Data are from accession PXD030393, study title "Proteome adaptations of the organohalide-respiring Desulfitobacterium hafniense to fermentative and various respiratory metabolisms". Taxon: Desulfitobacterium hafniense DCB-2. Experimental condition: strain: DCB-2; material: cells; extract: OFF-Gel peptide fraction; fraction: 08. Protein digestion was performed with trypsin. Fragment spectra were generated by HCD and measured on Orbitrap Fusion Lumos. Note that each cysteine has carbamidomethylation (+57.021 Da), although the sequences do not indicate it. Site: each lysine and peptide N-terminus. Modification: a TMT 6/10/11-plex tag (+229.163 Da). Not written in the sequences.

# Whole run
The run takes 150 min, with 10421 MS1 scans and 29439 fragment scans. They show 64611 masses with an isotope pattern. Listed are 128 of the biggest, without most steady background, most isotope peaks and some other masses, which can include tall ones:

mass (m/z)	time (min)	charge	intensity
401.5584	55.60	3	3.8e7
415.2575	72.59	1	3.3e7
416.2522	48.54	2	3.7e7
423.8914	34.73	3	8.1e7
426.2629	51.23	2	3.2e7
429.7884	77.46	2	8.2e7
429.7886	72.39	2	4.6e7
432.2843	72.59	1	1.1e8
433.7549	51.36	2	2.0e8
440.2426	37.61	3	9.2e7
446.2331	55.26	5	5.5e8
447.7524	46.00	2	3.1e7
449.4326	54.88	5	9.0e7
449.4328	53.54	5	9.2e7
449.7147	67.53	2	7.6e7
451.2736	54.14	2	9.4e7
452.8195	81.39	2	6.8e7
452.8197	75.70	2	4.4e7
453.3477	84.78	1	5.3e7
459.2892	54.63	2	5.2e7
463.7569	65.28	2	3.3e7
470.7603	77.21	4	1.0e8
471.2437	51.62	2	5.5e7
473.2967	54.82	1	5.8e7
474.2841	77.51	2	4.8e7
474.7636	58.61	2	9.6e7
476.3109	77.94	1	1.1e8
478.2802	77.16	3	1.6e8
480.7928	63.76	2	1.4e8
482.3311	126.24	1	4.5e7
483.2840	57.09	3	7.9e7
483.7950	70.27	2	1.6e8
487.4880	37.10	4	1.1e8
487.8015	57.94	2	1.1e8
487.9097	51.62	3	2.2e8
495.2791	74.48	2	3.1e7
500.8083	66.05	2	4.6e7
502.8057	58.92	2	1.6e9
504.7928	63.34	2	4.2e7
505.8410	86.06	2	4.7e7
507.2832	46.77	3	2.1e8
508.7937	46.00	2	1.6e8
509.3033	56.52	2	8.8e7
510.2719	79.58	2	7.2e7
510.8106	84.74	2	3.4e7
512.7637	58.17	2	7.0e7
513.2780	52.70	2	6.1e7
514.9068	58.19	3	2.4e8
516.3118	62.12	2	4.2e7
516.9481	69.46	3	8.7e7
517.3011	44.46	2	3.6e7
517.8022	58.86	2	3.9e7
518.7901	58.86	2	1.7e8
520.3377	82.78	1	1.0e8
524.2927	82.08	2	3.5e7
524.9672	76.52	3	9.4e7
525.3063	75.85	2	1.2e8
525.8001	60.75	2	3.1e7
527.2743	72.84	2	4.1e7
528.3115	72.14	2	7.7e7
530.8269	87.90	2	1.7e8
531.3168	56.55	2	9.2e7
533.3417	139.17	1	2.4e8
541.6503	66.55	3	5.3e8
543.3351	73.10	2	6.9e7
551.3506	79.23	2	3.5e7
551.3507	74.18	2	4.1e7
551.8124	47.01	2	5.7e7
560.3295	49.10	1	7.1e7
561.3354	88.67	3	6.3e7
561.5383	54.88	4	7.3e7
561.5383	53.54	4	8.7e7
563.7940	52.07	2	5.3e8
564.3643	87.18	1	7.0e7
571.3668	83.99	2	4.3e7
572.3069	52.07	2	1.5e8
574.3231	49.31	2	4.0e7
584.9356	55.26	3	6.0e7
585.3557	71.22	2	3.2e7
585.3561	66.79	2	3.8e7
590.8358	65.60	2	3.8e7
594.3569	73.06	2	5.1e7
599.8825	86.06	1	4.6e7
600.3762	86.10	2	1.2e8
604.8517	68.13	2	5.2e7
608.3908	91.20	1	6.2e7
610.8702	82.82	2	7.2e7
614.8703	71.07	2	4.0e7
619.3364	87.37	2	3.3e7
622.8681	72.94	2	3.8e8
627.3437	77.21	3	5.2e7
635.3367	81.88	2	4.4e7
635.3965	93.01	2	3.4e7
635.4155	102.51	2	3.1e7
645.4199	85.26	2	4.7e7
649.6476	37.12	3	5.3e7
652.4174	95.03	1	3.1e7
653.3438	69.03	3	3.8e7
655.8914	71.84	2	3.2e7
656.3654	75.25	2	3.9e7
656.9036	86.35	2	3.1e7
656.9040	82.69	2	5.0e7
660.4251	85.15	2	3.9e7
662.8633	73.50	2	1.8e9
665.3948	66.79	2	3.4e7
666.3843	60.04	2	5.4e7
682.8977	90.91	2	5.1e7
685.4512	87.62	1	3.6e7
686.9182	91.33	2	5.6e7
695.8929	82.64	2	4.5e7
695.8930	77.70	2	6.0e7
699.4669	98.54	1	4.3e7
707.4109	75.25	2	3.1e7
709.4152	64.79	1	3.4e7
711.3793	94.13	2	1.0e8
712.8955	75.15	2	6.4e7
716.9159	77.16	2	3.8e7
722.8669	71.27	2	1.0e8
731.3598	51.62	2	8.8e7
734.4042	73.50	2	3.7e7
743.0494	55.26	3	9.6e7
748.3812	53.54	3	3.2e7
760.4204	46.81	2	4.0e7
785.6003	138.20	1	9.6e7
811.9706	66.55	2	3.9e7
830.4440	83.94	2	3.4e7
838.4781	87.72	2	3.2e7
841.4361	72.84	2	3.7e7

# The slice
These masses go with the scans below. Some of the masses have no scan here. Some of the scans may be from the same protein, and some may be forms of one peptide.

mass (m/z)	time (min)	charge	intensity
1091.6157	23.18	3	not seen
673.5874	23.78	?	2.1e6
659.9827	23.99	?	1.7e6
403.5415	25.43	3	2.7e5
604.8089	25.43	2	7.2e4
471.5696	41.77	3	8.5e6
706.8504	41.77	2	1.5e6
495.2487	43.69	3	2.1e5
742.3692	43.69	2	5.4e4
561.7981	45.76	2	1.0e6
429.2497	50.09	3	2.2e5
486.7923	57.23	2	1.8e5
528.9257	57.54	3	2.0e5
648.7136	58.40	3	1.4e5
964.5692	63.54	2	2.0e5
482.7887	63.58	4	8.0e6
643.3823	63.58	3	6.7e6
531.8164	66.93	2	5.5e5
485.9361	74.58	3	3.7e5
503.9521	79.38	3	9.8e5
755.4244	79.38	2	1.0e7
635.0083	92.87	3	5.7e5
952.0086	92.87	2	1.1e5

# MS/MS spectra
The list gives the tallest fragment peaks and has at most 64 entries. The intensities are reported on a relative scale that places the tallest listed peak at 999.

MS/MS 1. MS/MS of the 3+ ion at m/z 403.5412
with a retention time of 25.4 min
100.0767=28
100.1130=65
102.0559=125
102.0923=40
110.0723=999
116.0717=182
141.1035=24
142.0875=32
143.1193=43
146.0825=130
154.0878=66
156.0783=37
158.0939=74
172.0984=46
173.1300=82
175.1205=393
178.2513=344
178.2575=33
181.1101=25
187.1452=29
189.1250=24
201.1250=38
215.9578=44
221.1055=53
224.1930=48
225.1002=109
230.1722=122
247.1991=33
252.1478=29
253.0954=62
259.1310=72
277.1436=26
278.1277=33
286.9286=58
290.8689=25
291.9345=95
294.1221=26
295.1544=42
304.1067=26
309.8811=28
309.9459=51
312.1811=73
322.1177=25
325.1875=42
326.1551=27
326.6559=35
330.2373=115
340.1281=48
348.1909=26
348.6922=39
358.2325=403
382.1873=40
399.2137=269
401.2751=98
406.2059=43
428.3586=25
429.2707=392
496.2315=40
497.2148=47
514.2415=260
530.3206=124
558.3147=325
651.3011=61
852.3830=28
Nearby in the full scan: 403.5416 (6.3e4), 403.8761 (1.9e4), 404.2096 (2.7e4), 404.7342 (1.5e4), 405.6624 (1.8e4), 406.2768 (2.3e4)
Peak assignments: y1 (175.1205), y2 (312.1811), y3 (399.2137), y4 (514.2415), y5 (651.3011), y5^2+ (326.1551), b1 (358.2325), b2 (429.2707), b3 (558.3147), b4^2+ (348.1909), y1-NH3 (158.0939), y2-NH3 (295.1544), y3-NH3 (382.1873), y4-H2O (496.2315), y4-NH3 (497.2148), a1 (330.2373), a2 (401.2751), a3 (530.3206), int SH (225.1002), int HD (253.0954), int HDS-H2O (322.1177), int HDS (340.1281), imm(E) (102.0559), imm(H) (110.0723), cleaved tag (230.1722)
ID: QAEHDSHR 0.99
From: UDP-N-acetylmuramoyl-tripeptide--D-alanyl-D-alanine ligase (murF, B8FT60)

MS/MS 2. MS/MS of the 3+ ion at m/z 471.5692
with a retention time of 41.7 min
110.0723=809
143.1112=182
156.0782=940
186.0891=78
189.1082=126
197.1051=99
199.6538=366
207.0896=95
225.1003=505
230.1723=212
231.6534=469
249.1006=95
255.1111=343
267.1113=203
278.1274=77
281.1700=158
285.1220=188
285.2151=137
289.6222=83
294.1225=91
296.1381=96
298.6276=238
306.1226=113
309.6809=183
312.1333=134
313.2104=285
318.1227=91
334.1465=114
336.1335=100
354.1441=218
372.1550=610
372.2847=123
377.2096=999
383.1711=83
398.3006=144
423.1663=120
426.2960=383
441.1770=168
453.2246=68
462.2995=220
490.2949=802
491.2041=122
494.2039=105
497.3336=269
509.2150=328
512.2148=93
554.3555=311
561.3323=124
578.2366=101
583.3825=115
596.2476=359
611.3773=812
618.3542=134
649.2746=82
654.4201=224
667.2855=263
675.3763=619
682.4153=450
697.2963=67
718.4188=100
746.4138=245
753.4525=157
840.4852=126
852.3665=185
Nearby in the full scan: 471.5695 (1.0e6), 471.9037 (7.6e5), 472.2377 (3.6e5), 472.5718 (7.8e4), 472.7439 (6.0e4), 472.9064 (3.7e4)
Peak assignments: y1 (156.0782), y2 (285.1220), y3 (372.1550), y4 (509.2150), y4^2+ (255.1111), y5 (596.2476), y5^2+ (298.6276), y6 (667.2855), y6^2+ (334.1465), y9 (852.3665), b1 (377.2096), b2 (490.2949), b3 (561.3323), b4 (618.3542), b5 (675.3763), b6 (746.4138), y2-H2O (267.1113), y3-H2O (354.1441), y4-H2O (491.2041), y5-H2O (578.2366), y5-H2O^2+ (289.6222), y6-H2O (649.2746), b2-CH4SO (426.2960), b3-CH4SO (497.3336), b4-CH4SO (554.3555), b5-CH4SO (611.3773), b6-CH4SO (682.4153), b7-CH4SO (753.4525), b8-CH4SO (840.4852), a2 (462.2995), a6 (718.4188), int AGG (186.0891), int SH-CO (197.1051), int SH-H2O (207.0896), int SH (225.1003), int ASH-H2O (278.1274), int SHS-H2O (294.1225), int ASH (296.1381), int SHS (312.1333), int ASHS (383.1711), int SHSE (441.1770), imm(H) (110.0723), cleaved tag (230.1723)
ID: M[Oxidation]IAGGAASHSEH 0.99
From: Carbon monoxide dehydrogenase (Dhaf_2798, B8FXA3)

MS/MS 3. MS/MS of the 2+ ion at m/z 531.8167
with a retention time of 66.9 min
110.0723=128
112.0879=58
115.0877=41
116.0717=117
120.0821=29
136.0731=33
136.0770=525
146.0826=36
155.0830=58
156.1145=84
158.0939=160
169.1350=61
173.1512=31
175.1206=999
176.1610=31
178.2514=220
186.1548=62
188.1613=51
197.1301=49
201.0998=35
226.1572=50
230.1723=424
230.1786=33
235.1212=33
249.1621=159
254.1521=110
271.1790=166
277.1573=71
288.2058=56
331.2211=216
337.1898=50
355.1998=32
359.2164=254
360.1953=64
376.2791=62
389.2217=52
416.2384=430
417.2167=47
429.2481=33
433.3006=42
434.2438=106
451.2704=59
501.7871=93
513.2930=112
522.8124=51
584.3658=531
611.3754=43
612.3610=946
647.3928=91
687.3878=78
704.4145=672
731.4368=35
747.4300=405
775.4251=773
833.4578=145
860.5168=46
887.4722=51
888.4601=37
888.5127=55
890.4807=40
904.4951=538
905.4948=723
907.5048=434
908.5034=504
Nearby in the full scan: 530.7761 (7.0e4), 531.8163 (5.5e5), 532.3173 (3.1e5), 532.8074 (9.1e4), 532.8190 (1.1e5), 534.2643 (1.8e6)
Peak assignments: y1 (175.1206), y2 (288.2058), y3 (451.2704), y5 (647.3928), y6 (704.4145), b1 (359.2164), b2 (416.2384), b3 (513.2930), b4 (612.3610), b5 (775.4251), b6 (888.5127), y1-NH3 (158.0939), y2-NH3 (271.1790), y3-NH3 (434.2438), y6-NH3 (687.3878), a1 (331.2211), a4 (584.3658), a5 (747.4300), a6 (860.5168), precursor-H2O^2+ (522.8124), int GP (155.0830), int PV-CO (169.1350), int PV (197.1301), int YI-CO (249.1621), int GPV (254.1521), int YI (277.1573), int PVY (360.1953), int GPVY (417.2167), imm(R-NH3) (112.0879), imm(Y) (136.0770), cleaved tag (230.1723)
ID: EGPVYIR 0.99
From: Transketolase central region (Dhaf_4744, B8FYY7)

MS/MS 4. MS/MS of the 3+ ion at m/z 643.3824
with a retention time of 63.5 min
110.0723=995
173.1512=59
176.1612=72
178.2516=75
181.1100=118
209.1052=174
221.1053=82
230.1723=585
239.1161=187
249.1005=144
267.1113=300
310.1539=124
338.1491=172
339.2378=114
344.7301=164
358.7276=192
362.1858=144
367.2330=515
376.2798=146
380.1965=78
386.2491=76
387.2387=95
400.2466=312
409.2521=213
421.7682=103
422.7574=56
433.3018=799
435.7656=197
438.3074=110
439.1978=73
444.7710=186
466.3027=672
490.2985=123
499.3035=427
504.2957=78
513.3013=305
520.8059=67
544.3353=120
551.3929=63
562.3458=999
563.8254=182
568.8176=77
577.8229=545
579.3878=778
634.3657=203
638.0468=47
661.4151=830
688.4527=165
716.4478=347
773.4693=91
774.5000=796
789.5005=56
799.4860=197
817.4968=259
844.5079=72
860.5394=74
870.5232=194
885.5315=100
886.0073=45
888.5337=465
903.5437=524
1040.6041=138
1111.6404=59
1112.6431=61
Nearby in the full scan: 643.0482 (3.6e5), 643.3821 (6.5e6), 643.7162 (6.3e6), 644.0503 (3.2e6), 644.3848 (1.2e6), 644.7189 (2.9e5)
Peak assignments: y1 (376.2798), y2 (433.3018), y3 (562.3458), y4 (661.4151), y5 (774.5000), y6 (903.5437), y7 (1040.6041), y7^2+ (520.8059), y8 (1111.6404), b1 (367.2330), b2 (466.3027), b3 (579.3878), b4 (716.4478), b4^2+ (358.7276), b5 (817.4968), b5^2+ (409.2521), b6 (888.5337), b6^2+ (444.7710), b7^2+ (513.3013), b8^2+ (577.8229), b9^2+ (634.3657), y3-H2O (544.3353), y6-H2O (885.5315), b5-H2O (799.4860), b5-H2O^2+ (400.2466), b6-H2O (870.5232), b6-H2O^2+ (435.7656), b7-H2O^2+ (504.2957), b8-H2O^2+ (568.8176), a1 (339.2378), a2 (438.3074), a3 (551.3929), a4 (688.4527), a5 (789.5005), a6 (860.5394), int AH-CO (181.1100), int AH (209.1052), int HT-H2O (221.1053), int HT (239.1161), int HE-H2O (249.1005), int HE (267.1113), int HTA (310.1539), int AHE (338.1491), int HEL-H2O (362.1858), int HEL (380.1965), int TAHE (439.1978), imm(H) (110.0723), cleaved tag (230.1723), y8 isotope (1112.6431)
ID: HVLHTAHELVEGK 0.99
From: Carbon monoxide dehydrogenase (Dhaf_2798, B8FXA3)

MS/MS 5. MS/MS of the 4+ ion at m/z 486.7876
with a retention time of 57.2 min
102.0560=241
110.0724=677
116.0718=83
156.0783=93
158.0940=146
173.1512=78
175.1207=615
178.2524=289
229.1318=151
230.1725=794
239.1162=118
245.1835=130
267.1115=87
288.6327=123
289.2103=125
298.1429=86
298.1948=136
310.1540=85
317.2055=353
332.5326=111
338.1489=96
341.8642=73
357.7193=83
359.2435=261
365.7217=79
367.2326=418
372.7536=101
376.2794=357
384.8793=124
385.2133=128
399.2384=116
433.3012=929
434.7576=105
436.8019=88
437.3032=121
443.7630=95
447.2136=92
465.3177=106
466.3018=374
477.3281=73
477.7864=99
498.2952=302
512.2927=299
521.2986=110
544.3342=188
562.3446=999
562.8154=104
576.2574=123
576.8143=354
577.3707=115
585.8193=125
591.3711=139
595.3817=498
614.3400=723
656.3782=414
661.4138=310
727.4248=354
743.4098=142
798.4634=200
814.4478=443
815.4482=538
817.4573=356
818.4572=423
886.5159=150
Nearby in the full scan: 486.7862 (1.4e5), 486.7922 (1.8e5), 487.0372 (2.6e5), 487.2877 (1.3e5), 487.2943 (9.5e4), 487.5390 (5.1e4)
Peak assignments: none
ID: unidentified

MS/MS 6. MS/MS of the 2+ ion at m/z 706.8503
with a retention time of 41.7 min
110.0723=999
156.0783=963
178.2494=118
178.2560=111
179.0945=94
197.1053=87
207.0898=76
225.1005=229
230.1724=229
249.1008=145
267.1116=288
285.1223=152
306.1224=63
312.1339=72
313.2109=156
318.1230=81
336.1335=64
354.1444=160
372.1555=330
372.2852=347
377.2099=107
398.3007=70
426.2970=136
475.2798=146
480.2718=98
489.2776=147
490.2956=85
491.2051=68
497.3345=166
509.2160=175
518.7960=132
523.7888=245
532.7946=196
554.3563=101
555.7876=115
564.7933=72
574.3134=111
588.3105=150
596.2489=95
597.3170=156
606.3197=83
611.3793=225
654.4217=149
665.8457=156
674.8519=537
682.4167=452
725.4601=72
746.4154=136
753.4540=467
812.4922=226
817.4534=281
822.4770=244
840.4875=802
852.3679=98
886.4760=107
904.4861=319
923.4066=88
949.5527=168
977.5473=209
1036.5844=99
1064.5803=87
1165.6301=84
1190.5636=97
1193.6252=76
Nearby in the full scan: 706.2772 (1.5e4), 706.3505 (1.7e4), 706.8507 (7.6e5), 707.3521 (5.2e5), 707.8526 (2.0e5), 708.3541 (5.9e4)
Same neutral mass as scan 2, at another charge and at about the same time. The peaks in common include that scan's b2, b6, y1, y2, y3, y4, y5 and y9.
Peak assignments: y1 (156.0783), y2 (285.1223), y3 (372.1555), y4 (509.2160), y5 (596.2489), y9 (852.3679), y10 (923.4066), b1 (377.2099), b2 (490.2956), b6 (746.4154), b7 (817.4534), b8 (904.4861), b10^2+ (564.7933), y2-H2O (267.1116), y3-H2O (354.1444), y4-H2O (491.2051), b2-CH4SO (426.2970), b3-CH4SO (497.3345), b4-CH4SO (554.3563), b5-CH4SO (611.3793), b6-CH4SO (682.4167), b7-CH4SO (753.4540), b8-CH4SO (840.4875), b8-H2O (886.4760), b9-CH4SO (977.5473), b10-CH4SO (1064.5803), b10-H2O^2+ (555.7876), b11-CH4SO (1193.6252), precursor-CH4SO^2+ (674.8519), int SHS (312.1339), imm(H) (110.0723), cleaved tag (230.1724)
ID: M[Oxidation]IAGGAASHSEH 0.99
From: Carbon monoxide dehydrogenase (Dhaf_2798, B8FXA3)

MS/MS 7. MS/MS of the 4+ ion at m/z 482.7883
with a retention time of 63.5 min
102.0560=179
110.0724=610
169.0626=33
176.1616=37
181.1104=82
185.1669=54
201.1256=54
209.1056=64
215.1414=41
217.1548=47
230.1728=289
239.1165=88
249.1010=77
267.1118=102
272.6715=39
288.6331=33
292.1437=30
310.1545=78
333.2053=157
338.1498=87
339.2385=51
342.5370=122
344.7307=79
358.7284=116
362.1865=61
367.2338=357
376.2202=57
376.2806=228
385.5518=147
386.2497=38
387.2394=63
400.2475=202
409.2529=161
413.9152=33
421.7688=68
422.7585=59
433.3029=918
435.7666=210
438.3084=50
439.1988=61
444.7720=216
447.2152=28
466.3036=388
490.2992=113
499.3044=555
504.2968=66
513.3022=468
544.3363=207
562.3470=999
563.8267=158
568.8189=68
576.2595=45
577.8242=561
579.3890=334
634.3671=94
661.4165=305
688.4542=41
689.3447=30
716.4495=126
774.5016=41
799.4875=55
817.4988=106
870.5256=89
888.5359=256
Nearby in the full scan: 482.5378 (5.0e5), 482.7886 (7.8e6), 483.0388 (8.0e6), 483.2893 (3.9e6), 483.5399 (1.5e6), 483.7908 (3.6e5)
The same neutral mass as scan 4, at another charge and at about the same time. Recurring here: scan 4's b7^2+, b8^2+, b9^2+, y1, y2, y3, y4 and y5.
Peak assignments: y1 (376.2806), y2 (433.3029), y2^2+ (217.1548), y3 (562.3470), y4 (661.4165), y5 (774.5016), b1 (367.2338), b2 (466.3036), b3 (579.3890), b4 (716.4495), b4^2+ (358.7284), b5 (817.4988), b5^2+ (409.2529), b6 (888.5359), b6^2+ (444.7720), b7^2+ (513.3022), b7^3+ (342.5370), b8^2+ (577.8242), b8^3+ (385.5518), b9^2+ (634.3671), y3-H2O (544.3363), y3-H2O^2+ (272.6715), b5-H2O (799.4875), b5-H2O^2+ (400.2475), b6-H2O (870.5256), b6-H2O^2+ (435.7666), b7-H2O^2+ (504.2968), b8-H2O^2+ (568.8189), a1 (339.2385), a2 (438.3084), a4 (688.4542), int AH-CO (181.1104), int AH (209.1056), int HT (239.1165), int HE-H2O (249.1010), int HE (267.1118), int HTA-H2O (292.1437), int HTA (310.1545), int AHE (338.1498), int TAHE (439.1988), int HTAH (447.2152), imm(E) (102.0560), imm(H) (110.0724), cleaved tag (230.1728)
ID: HVLHTAHELVEGK 0.99
From: Carbon monoxide dehydrogenase (Dhaf_2798, B8FXA3)

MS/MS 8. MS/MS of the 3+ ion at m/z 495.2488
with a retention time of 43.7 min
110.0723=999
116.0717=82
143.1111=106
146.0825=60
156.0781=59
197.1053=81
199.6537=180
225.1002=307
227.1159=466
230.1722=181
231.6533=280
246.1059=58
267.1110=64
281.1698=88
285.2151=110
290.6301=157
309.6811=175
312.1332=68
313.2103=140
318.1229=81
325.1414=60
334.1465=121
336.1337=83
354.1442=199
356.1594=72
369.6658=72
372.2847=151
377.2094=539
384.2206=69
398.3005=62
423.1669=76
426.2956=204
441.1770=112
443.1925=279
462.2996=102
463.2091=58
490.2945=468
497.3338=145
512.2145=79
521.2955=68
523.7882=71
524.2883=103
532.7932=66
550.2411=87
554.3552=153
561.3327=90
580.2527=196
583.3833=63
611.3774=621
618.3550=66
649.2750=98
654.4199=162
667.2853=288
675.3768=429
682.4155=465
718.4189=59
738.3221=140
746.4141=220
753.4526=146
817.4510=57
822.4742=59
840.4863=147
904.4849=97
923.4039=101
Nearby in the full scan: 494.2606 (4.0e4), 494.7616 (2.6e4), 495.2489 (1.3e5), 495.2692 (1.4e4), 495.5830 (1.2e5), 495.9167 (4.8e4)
Relative to scan 6, the neutral mass is about 71.04 Da heavier. Shared peaks include that scan's b1, b2, b6, b7 and b8. Shifted by that mass: that scan's y1 to 227.1159 (y2 here), y2 to 356.1594 (y3 here), y3 to 443.1925 (y4 here), y4 to 580.2527 (y5 here), y5 to 667.2853 (y6 here).
Peak assignments: y2 (227.1159), y3 (356.1594), y4 (443.1925), y5 (580.2527), y5^2+ (290.6301), y6 (667.2853), y6^2+ (334.1465), y7 (738.3221), y7^2+ (369.6658), y10 (923.4039), b1 (377.2094), b2 (490.2945), b3 (561.3327), b4 (618.3550), b5 (675.3768), b6 (746.4141), b7 (817.4510), b8 (904.4849), y6-H2O (649.2750), y6-H2O^2+ (325.1414), b2-CH4SO (426.2956), b3-CH4SO (497.3338), b4-CH4SO (554.3552), b5-CH4SO (611.3774), b6-CH4SO (682.4155), b7-CH4SO (753.4526), b8-CH4SO (840.4863), a2 (462.2996), a6 (718.4189), int SH-CO (197.1053), int SH (225.1002), int EH (267.1110), int SHS (312.1332), int HSE-H2O (336.1337), int HSE (354.1442), int SHSE (441.1770), imm(H) (110.0723), cleaved tag (230.1722)
ID: M[Oxidation]IAGGAASHSEHA 0.99
From: Carbon monoxide dehydrogenase (Dhaf_2798, B8FXA3)

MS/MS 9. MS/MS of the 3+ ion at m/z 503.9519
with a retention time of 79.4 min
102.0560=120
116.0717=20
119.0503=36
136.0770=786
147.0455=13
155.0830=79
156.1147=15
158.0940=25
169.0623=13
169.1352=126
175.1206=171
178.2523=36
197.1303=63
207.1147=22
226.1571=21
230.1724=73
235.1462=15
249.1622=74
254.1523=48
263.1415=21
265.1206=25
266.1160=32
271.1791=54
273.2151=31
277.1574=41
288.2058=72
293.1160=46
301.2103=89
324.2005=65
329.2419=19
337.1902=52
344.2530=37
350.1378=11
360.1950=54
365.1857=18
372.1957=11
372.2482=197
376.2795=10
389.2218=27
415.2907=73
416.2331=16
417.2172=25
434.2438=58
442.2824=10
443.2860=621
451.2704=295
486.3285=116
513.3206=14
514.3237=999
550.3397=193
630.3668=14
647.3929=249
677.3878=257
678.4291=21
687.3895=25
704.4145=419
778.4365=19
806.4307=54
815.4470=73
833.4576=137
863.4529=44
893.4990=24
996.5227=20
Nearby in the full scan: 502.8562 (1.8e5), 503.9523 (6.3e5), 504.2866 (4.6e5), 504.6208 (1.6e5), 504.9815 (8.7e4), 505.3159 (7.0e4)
Compared with scan 3, the neutral mass is about 447.22 Da heavier. Recurring here: that scan's y1, y2, y3, y5 and y6. Moved by the same mass: scan 3's b1 to 806.4307 (b6 here), b2 to 863.4529 (b7 here).
Peak assignments: y1 (175.1206), y2 (288.2058), y3 (451.2704), y4 (550.3397), y5 (647.3929), y5^2+ (324.2005), y6 (704.4145), y7 (833.4576), y8 (996.5227), b1 (301.2103), b2 (372.2482), b3 (443.2860), b4 (514.3237), b5 (677.3878), b6 (806.4307), b7 (863.4529), y1-NH3 (158.0940), y2-NH3 (271.1791), y3-NH3 (434.2438), y5-NH3 (630.3668), y6-NH3 (687.3895), y7-H2O (815.4470), a1 (273.2151), a2 (344.2530), a3 (415.2907), a4 (486.3285), a6 (778.4365), int GP (155.0830), int PV-CO (169.1352), int PV (197.1303), int VY-CO (235.1462), int YI-CO (249.1622), int GPV (254.1523), int VY (263.1415), int YE-CO (265.1206), int YI (277.1574), int YE (293.1160), int YEG (350.1378), int PVY (360.1950), int GPVY (417.2172), imm(E) (102.0560), imm(Y) (136.0770), cleaved tag (230.1724)
ID: AAAAYEGPVYIR 0.99
From: Transketolase central region (Dhaf_4744, B8FYY7)

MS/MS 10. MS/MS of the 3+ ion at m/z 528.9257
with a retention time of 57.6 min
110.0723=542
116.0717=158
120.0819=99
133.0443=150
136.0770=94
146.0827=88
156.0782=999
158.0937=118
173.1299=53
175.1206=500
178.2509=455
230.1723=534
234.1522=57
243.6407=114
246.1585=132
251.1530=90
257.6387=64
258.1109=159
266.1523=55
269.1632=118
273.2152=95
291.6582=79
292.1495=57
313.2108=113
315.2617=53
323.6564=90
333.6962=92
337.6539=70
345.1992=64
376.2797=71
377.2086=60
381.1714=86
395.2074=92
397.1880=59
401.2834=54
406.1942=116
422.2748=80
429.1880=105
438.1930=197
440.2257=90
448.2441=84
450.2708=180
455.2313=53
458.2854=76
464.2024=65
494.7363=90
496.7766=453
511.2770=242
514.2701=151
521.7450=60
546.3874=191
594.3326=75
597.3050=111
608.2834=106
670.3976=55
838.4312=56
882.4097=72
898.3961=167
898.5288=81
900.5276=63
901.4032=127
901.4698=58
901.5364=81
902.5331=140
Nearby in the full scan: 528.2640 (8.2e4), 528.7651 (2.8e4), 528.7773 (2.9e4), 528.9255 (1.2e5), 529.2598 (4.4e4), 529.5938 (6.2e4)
Peak assignments: y1 (156.0782), y2 (269.1632), y4 (455.2313), y6 (597.3050), b1 (377.2086), b2 (514.2701), b2^2+ (257.6387), b3^2+ (337.6539), b4^2+ (381.1714), b5^2+ (438.1930), b6^2+ (494.7363), y2-H2O (251.1530), b2-CH4SO (450.2708), b5-H2O^2+ (429.1880), b7-NH3^2+ (521.7450), int AAD (258.1109), imm(H) (110.0723), imm(C(cam)) (133.0443), cleaved tag (230.1723)
ID: M[Oxidation]HCSNLAADALH 0.98
From: FeS cluster assembly scaffold protein NifU (Dhaf_3580, B8FQR0)

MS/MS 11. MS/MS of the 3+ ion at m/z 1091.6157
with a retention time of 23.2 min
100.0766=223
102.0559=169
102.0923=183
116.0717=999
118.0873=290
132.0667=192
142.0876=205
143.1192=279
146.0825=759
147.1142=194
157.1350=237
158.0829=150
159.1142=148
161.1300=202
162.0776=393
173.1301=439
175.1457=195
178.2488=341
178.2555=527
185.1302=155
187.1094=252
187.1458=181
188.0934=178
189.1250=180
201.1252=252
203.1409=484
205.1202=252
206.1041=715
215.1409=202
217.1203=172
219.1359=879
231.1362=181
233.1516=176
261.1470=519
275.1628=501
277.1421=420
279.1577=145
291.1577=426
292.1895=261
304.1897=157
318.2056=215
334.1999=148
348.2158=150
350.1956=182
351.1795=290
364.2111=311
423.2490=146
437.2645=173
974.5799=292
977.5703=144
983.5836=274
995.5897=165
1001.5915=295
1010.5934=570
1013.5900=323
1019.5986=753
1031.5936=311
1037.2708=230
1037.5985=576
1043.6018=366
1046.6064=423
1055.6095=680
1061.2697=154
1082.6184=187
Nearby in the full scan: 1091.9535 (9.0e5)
Peak assignments: none
ID: not identified

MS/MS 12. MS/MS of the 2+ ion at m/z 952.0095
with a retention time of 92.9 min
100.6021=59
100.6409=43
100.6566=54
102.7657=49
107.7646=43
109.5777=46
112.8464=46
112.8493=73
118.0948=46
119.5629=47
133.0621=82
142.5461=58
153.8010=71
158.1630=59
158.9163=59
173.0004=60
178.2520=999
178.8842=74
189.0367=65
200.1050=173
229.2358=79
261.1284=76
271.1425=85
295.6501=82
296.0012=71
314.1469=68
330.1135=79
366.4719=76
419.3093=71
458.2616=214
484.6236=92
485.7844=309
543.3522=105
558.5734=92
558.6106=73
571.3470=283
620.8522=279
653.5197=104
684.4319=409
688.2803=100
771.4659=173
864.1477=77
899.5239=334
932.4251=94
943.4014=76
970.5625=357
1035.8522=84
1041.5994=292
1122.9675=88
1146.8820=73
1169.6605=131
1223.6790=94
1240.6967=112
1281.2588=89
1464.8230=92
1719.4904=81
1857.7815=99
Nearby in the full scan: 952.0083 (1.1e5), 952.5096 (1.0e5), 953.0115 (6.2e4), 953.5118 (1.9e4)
Peak assignments: y1 (133.0621), b2 (458.2616), b3 (571.3470), b4 (684.4319), b5 (771.4659), b6 (899.5239), b7 (970.5625), b8 (1041.5994), b9 (1169.6605), b10 (1240.6967), y3-H2O (314.1469), b10-NH3 (1223.6790), a3 (543.3522), int QAA (271.1425)
ID: NNILSQAAQAM[Oxidation]LAQAN 0.99
From: Flagellin (Dhaf_4189, B8FTV4)

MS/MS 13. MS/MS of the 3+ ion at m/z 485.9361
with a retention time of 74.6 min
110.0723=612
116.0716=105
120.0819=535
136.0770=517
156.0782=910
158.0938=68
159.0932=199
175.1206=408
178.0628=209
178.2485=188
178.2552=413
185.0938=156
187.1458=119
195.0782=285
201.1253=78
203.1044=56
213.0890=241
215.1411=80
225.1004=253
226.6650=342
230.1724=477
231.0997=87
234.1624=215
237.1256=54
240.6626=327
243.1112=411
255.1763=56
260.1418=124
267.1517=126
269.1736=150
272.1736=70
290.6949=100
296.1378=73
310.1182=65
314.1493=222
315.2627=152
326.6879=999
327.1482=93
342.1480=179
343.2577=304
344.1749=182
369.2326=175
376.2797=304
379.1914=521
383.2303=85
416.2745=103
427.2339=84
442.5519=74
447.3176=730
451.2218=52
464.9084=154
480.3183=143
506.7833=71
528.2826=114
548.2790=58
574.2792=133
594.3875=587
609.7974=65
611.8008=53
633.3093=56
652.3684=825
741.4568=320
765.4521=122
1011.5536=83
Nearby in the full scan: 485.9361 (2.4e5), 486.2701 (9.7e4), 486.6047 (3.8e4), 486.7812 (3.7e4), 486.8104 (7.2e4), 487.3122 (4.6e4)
Peak assignments: y1 (156.0782), y2 (243.1112), y3 (314.1493), y4 (427.2339), y5 (528.2826), b1 (343.2577), b2 (480.3183), b2^2+ (240.6626), b3^2+ (269.1736), b4 (652.3684), b4^2+ (326.6879), b5 (765.4521), b5^2+ (383.2303), y2-H2O (225.1004), y3-H2O (296.1378), b7-H2O (1011.5536), a1 (315.2627), int TI-CO (187.1458), int TI (215.1411), int HGD (310.1182), imm(H) (110.0723), imm(Y) (136.0770), cleaved tag (230.1724)
ID: LHGDIYTIASH 0.99
From: PEGA domain-containing protein (Dhaf_4294, B8FUM9)

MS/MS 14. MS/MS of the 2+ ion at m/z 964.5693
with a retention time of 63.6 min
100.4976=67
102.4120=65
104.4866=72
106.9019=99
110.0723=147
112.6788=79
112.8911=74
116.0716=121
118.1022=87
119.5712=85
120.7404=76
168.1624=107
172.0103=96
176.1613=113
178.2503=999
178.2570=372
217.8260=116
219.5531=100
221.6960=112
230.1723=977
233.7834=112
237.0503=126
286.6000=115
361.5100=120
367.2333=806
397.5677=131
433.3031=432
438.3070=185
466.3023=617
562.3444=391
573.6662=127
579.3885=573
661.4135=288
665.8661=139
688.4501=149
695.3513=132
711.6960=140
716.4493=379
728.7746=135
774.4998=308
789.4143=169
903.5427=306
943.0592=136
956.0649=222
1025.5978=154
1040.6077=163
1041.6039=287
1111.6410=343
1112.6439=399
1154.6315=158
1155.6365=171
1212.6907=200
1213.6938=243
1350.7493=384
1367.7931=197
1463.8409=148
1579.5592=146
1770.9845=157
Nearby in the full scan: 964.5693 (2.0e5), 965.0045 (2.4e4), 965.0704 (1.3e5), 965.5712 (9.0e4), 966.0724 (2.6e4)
Same neutral mass as scan 7, at another charge and at about the same time. The peaks in common include that scan's b1, b2, b3, b4, y2, y3, y4 and y5.
Peak assignments: y2 (433.3031), y3 (562.3444), y4 (661.4135), y5 (774.4998), y6 (903.5427), y7 (1040.6077), y8 (1111.6410), y9 (1212.6907), b1 (367.2333), b2 (466.3023), b3 (579.3885), b4 (716.4493), b7 (1025.5978), b8 (1154.6315), a2 (438.3070), a4 (688.4501), precursor-NH3^2+ (956.0649), imm(H) (110.0723), cleaved tag (230.1723), y8 isotope (1112.6439), b8 isotope (1155.6365), y9 isotope (1213.6938)
ID: HVLHTAHELVEGK 0.99
From: Carbon monoxide dehydrogenase (Dhaf_2798, B8FXA3)

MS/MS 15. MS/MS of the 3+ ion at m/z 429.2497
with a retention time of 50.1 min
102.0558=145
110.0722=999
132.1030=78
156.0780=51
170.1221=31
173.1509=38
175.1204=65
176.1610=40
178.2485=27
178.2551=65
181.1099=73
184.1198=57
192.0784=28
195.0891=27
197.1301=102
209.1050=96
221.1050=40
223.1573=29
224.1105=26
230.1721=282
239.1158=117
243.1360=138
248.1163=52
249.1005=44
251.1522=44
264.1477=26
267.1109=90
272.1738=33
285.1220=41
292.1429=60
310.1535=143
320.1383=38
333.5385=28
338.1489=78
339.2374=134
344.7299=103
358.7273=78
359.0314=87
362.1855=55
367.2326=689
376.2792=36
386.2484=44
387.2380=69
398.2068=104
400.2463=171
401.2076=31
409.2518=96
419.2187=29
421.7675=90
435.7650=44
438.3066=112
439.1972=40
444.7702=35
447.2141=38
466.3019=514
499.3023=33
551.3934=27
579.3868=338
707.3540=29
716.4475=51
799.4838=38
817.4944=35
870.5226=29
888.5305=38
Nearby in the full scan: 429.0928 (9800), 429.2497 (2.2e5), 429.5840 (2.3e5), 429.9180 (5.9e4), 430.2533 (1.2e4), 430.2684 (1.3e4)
Relative to scan 14, the neutral mass is about 642.40 Da lighter. Shared peaks include that scan's b1, b2, b3 and b4. Moved by the same mass: that scan's y5 to 132.1030 (y1 here), y7 to 398.2068 (y3 here).
Peak assignments: y1 (132.1030), y3 (398.2068), y6 (707.3540), b1 (367.2326), b1^2+ (184.1198), b2 (466.3019), b3 (579.3868), b4 (716.4475), b4^2+ (358.7273), b5 (817.4944), b5^2+ (409.2518), b6 (888.5305), b6^2+ (444.7702), y2-H2O (243.1360), b5-H2O (799.4838), b5-H2O^2+ (400.2463), b6-H2O (870.5226), b6-H2O^2+ (435.7650), a1 (339.2374), a2 (438.3066), a3 (551.3934), int AH-CO (181.1099), int AH (209.1050), int HT-H2O (221.1050), int LH-CO (223.1573), int HT (239.1158), int HE-H2O (249.1005), int LH (251.1522), int HE (267.1109), int HTA-H2O (292.1429), int HTA (310.1535), int AHE-H2O (320.1383), int AHE (338.1489), int TAHE (439.1972), int HTAH (447.2141), imm(E) (102.0558), imm(H) (110.0722), cleaved tag (230.1721)
ID: HVLHTAHEL 0.99
From: Carbon monoxide dehydrogenase (Dhaf_2798, B8FXA3)

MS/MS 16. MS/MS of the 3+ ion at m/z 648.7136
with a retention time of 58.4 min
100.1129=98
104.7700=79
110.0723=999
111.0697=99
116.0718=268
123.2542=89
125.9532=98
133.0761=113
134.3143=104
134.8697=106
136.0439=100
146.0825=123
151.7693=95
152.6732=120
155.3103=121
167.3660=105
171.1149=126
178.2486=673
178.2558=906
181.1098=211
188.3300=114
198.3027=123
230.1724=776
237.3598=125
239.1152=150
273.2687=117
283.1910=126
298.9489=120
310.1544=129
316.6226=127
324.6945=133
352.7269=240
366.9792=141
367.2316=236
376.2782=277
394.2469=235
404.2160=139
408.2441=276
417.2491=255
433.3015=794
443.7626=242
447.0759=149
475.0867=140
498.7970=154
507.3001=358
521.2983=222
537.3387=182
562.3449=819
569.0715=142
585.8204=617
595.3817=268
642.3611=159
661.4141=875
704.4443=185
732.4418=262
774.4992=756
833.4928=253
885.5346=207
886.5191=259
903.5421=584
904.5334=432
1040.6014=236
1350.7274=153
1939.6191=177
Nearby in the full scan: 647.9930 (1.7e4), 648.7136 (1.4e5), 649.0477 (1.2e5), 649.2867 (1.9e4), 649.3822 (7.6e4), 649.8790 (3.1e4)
Peak assignments: y1 (376.2782), y2 (433.3015), y3 (562.3449), y4 (661.4141), y5 (774.4992), y6 (903.5421), y7 (1040.6014), b1 (367.2316), b4 (732.4418), b5 (833.4928), b5^2+ (417.2491), b6 (904.5334), b7^2+ (521.2983), b8^2+ (585.8204), b9^2+ (642.3611), y6-H2O (885.5346), b5-H2O^2+ (408.2441), b6-H2O (886.5191), b6-H2O^2+ (443.7626), a4 (704.4443), int TAH (310.1544), imm(H) (110.0723), cleaved tag (230.1724)
ID: HVLH[Oxidation]TAHELVEGK 0.20 / H[Oxidation]VLHTAHELVEGK 0.15
From: Carbon monoxide dehydrogenase (Dhaf_2798, B8FXA3), if the peptide is right

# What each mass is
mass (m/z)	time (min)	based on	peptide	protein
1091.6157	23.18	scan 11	unknown	-
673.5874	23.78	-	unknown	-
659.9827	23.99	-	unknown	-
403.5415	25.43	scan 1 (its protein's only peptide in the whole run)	QAEHDSHR	murF (rests on one peptide)
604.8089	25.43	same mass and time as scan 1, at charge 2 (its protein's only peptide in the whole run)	QAEHDSHR	murF (rests on one peptide)
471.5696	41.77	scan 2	M[Oxidation]IAGGAASHSEH	Carbon monoxide dehydrogenase (B8FXA3)
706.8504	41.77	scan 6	M[Oxidation]IAGGAASHSEH	Carbon monoxide dehydrogenase (B8FXA3)
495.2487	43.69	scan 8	M[Oxidation]IAGGAASHSEHA	Carbon monoxide dehydrogenase (B8FXA3)
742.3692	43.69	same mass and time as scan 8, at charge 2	M[Oxidation]IAGGAASHSEHA	Carbon monoxide dehydrogenase (B8FXA3)
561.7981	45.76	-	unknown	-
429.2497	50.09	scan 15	HVLHTAHEL	Carbon monoxide dehydrogenase (B8FXA3)
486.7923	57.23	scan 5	unknown	-
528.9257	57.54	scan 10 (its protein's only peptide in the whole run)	M[Oxidation]HCSNLAADALH	FeS cluster assembly scaffold protein NifU (B8FQR0) (rests on one peptide)
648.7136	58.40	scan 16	HVLH[Oxidation]TAHELVEGK (only a guess)	Carbon monoxide dehydrogenase (B8FXA3), if the peptide is right
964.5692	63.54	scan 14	HVLHTAHELVEGK	Carbon monoxide dehydrogenase (B8FXA3)
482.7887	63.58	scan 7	HVLHTAHELVEGK	Carbon monoxide dehydrogenase (B8FXA3)
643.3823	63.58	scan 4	HVLHTAHELVEGK	Carbon monoxide dehydrogenase (B8FXA3)
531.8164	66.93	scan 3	EGPVYIR	Transketolase central region (B8FYY7)
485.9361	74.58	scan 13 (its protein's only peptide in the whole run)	LHGDIYTIASH	PEGA domain-containing protein (B8FUM9) (rests on one peptide)
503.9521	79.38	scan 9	AAAAYEGPVYIR	Transketolase central region (B8FYY7)
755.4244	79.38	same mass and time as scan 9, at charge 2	AAAAYEGPVYIR	Transketolase central region (B8FYY7)
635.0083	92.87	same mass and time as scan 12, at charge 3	NNILSQAAQAM[Oxidation]LAQAN	Flagellin (B8FTV4)
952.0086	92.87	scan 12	NNILSQAAQAM[Oxidation]LAQAN	Flagellin (B8FTV4)

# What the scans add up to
- Scans 2, 4, 6, 7, 8, 14 and 15: 4 peptides of Carbon monoxide dehydrogenase (Dhaf_2798, B8FXA3). These scans cover residues 105-117 and 119-131 of its 672 residues. Scan 16 may belong here too.
- Scans 3 and 9: 2 peptides of Transketolase central region (Dhaf_4744, B8FYY7). These scans cover residues 150-161 of its 311 residues.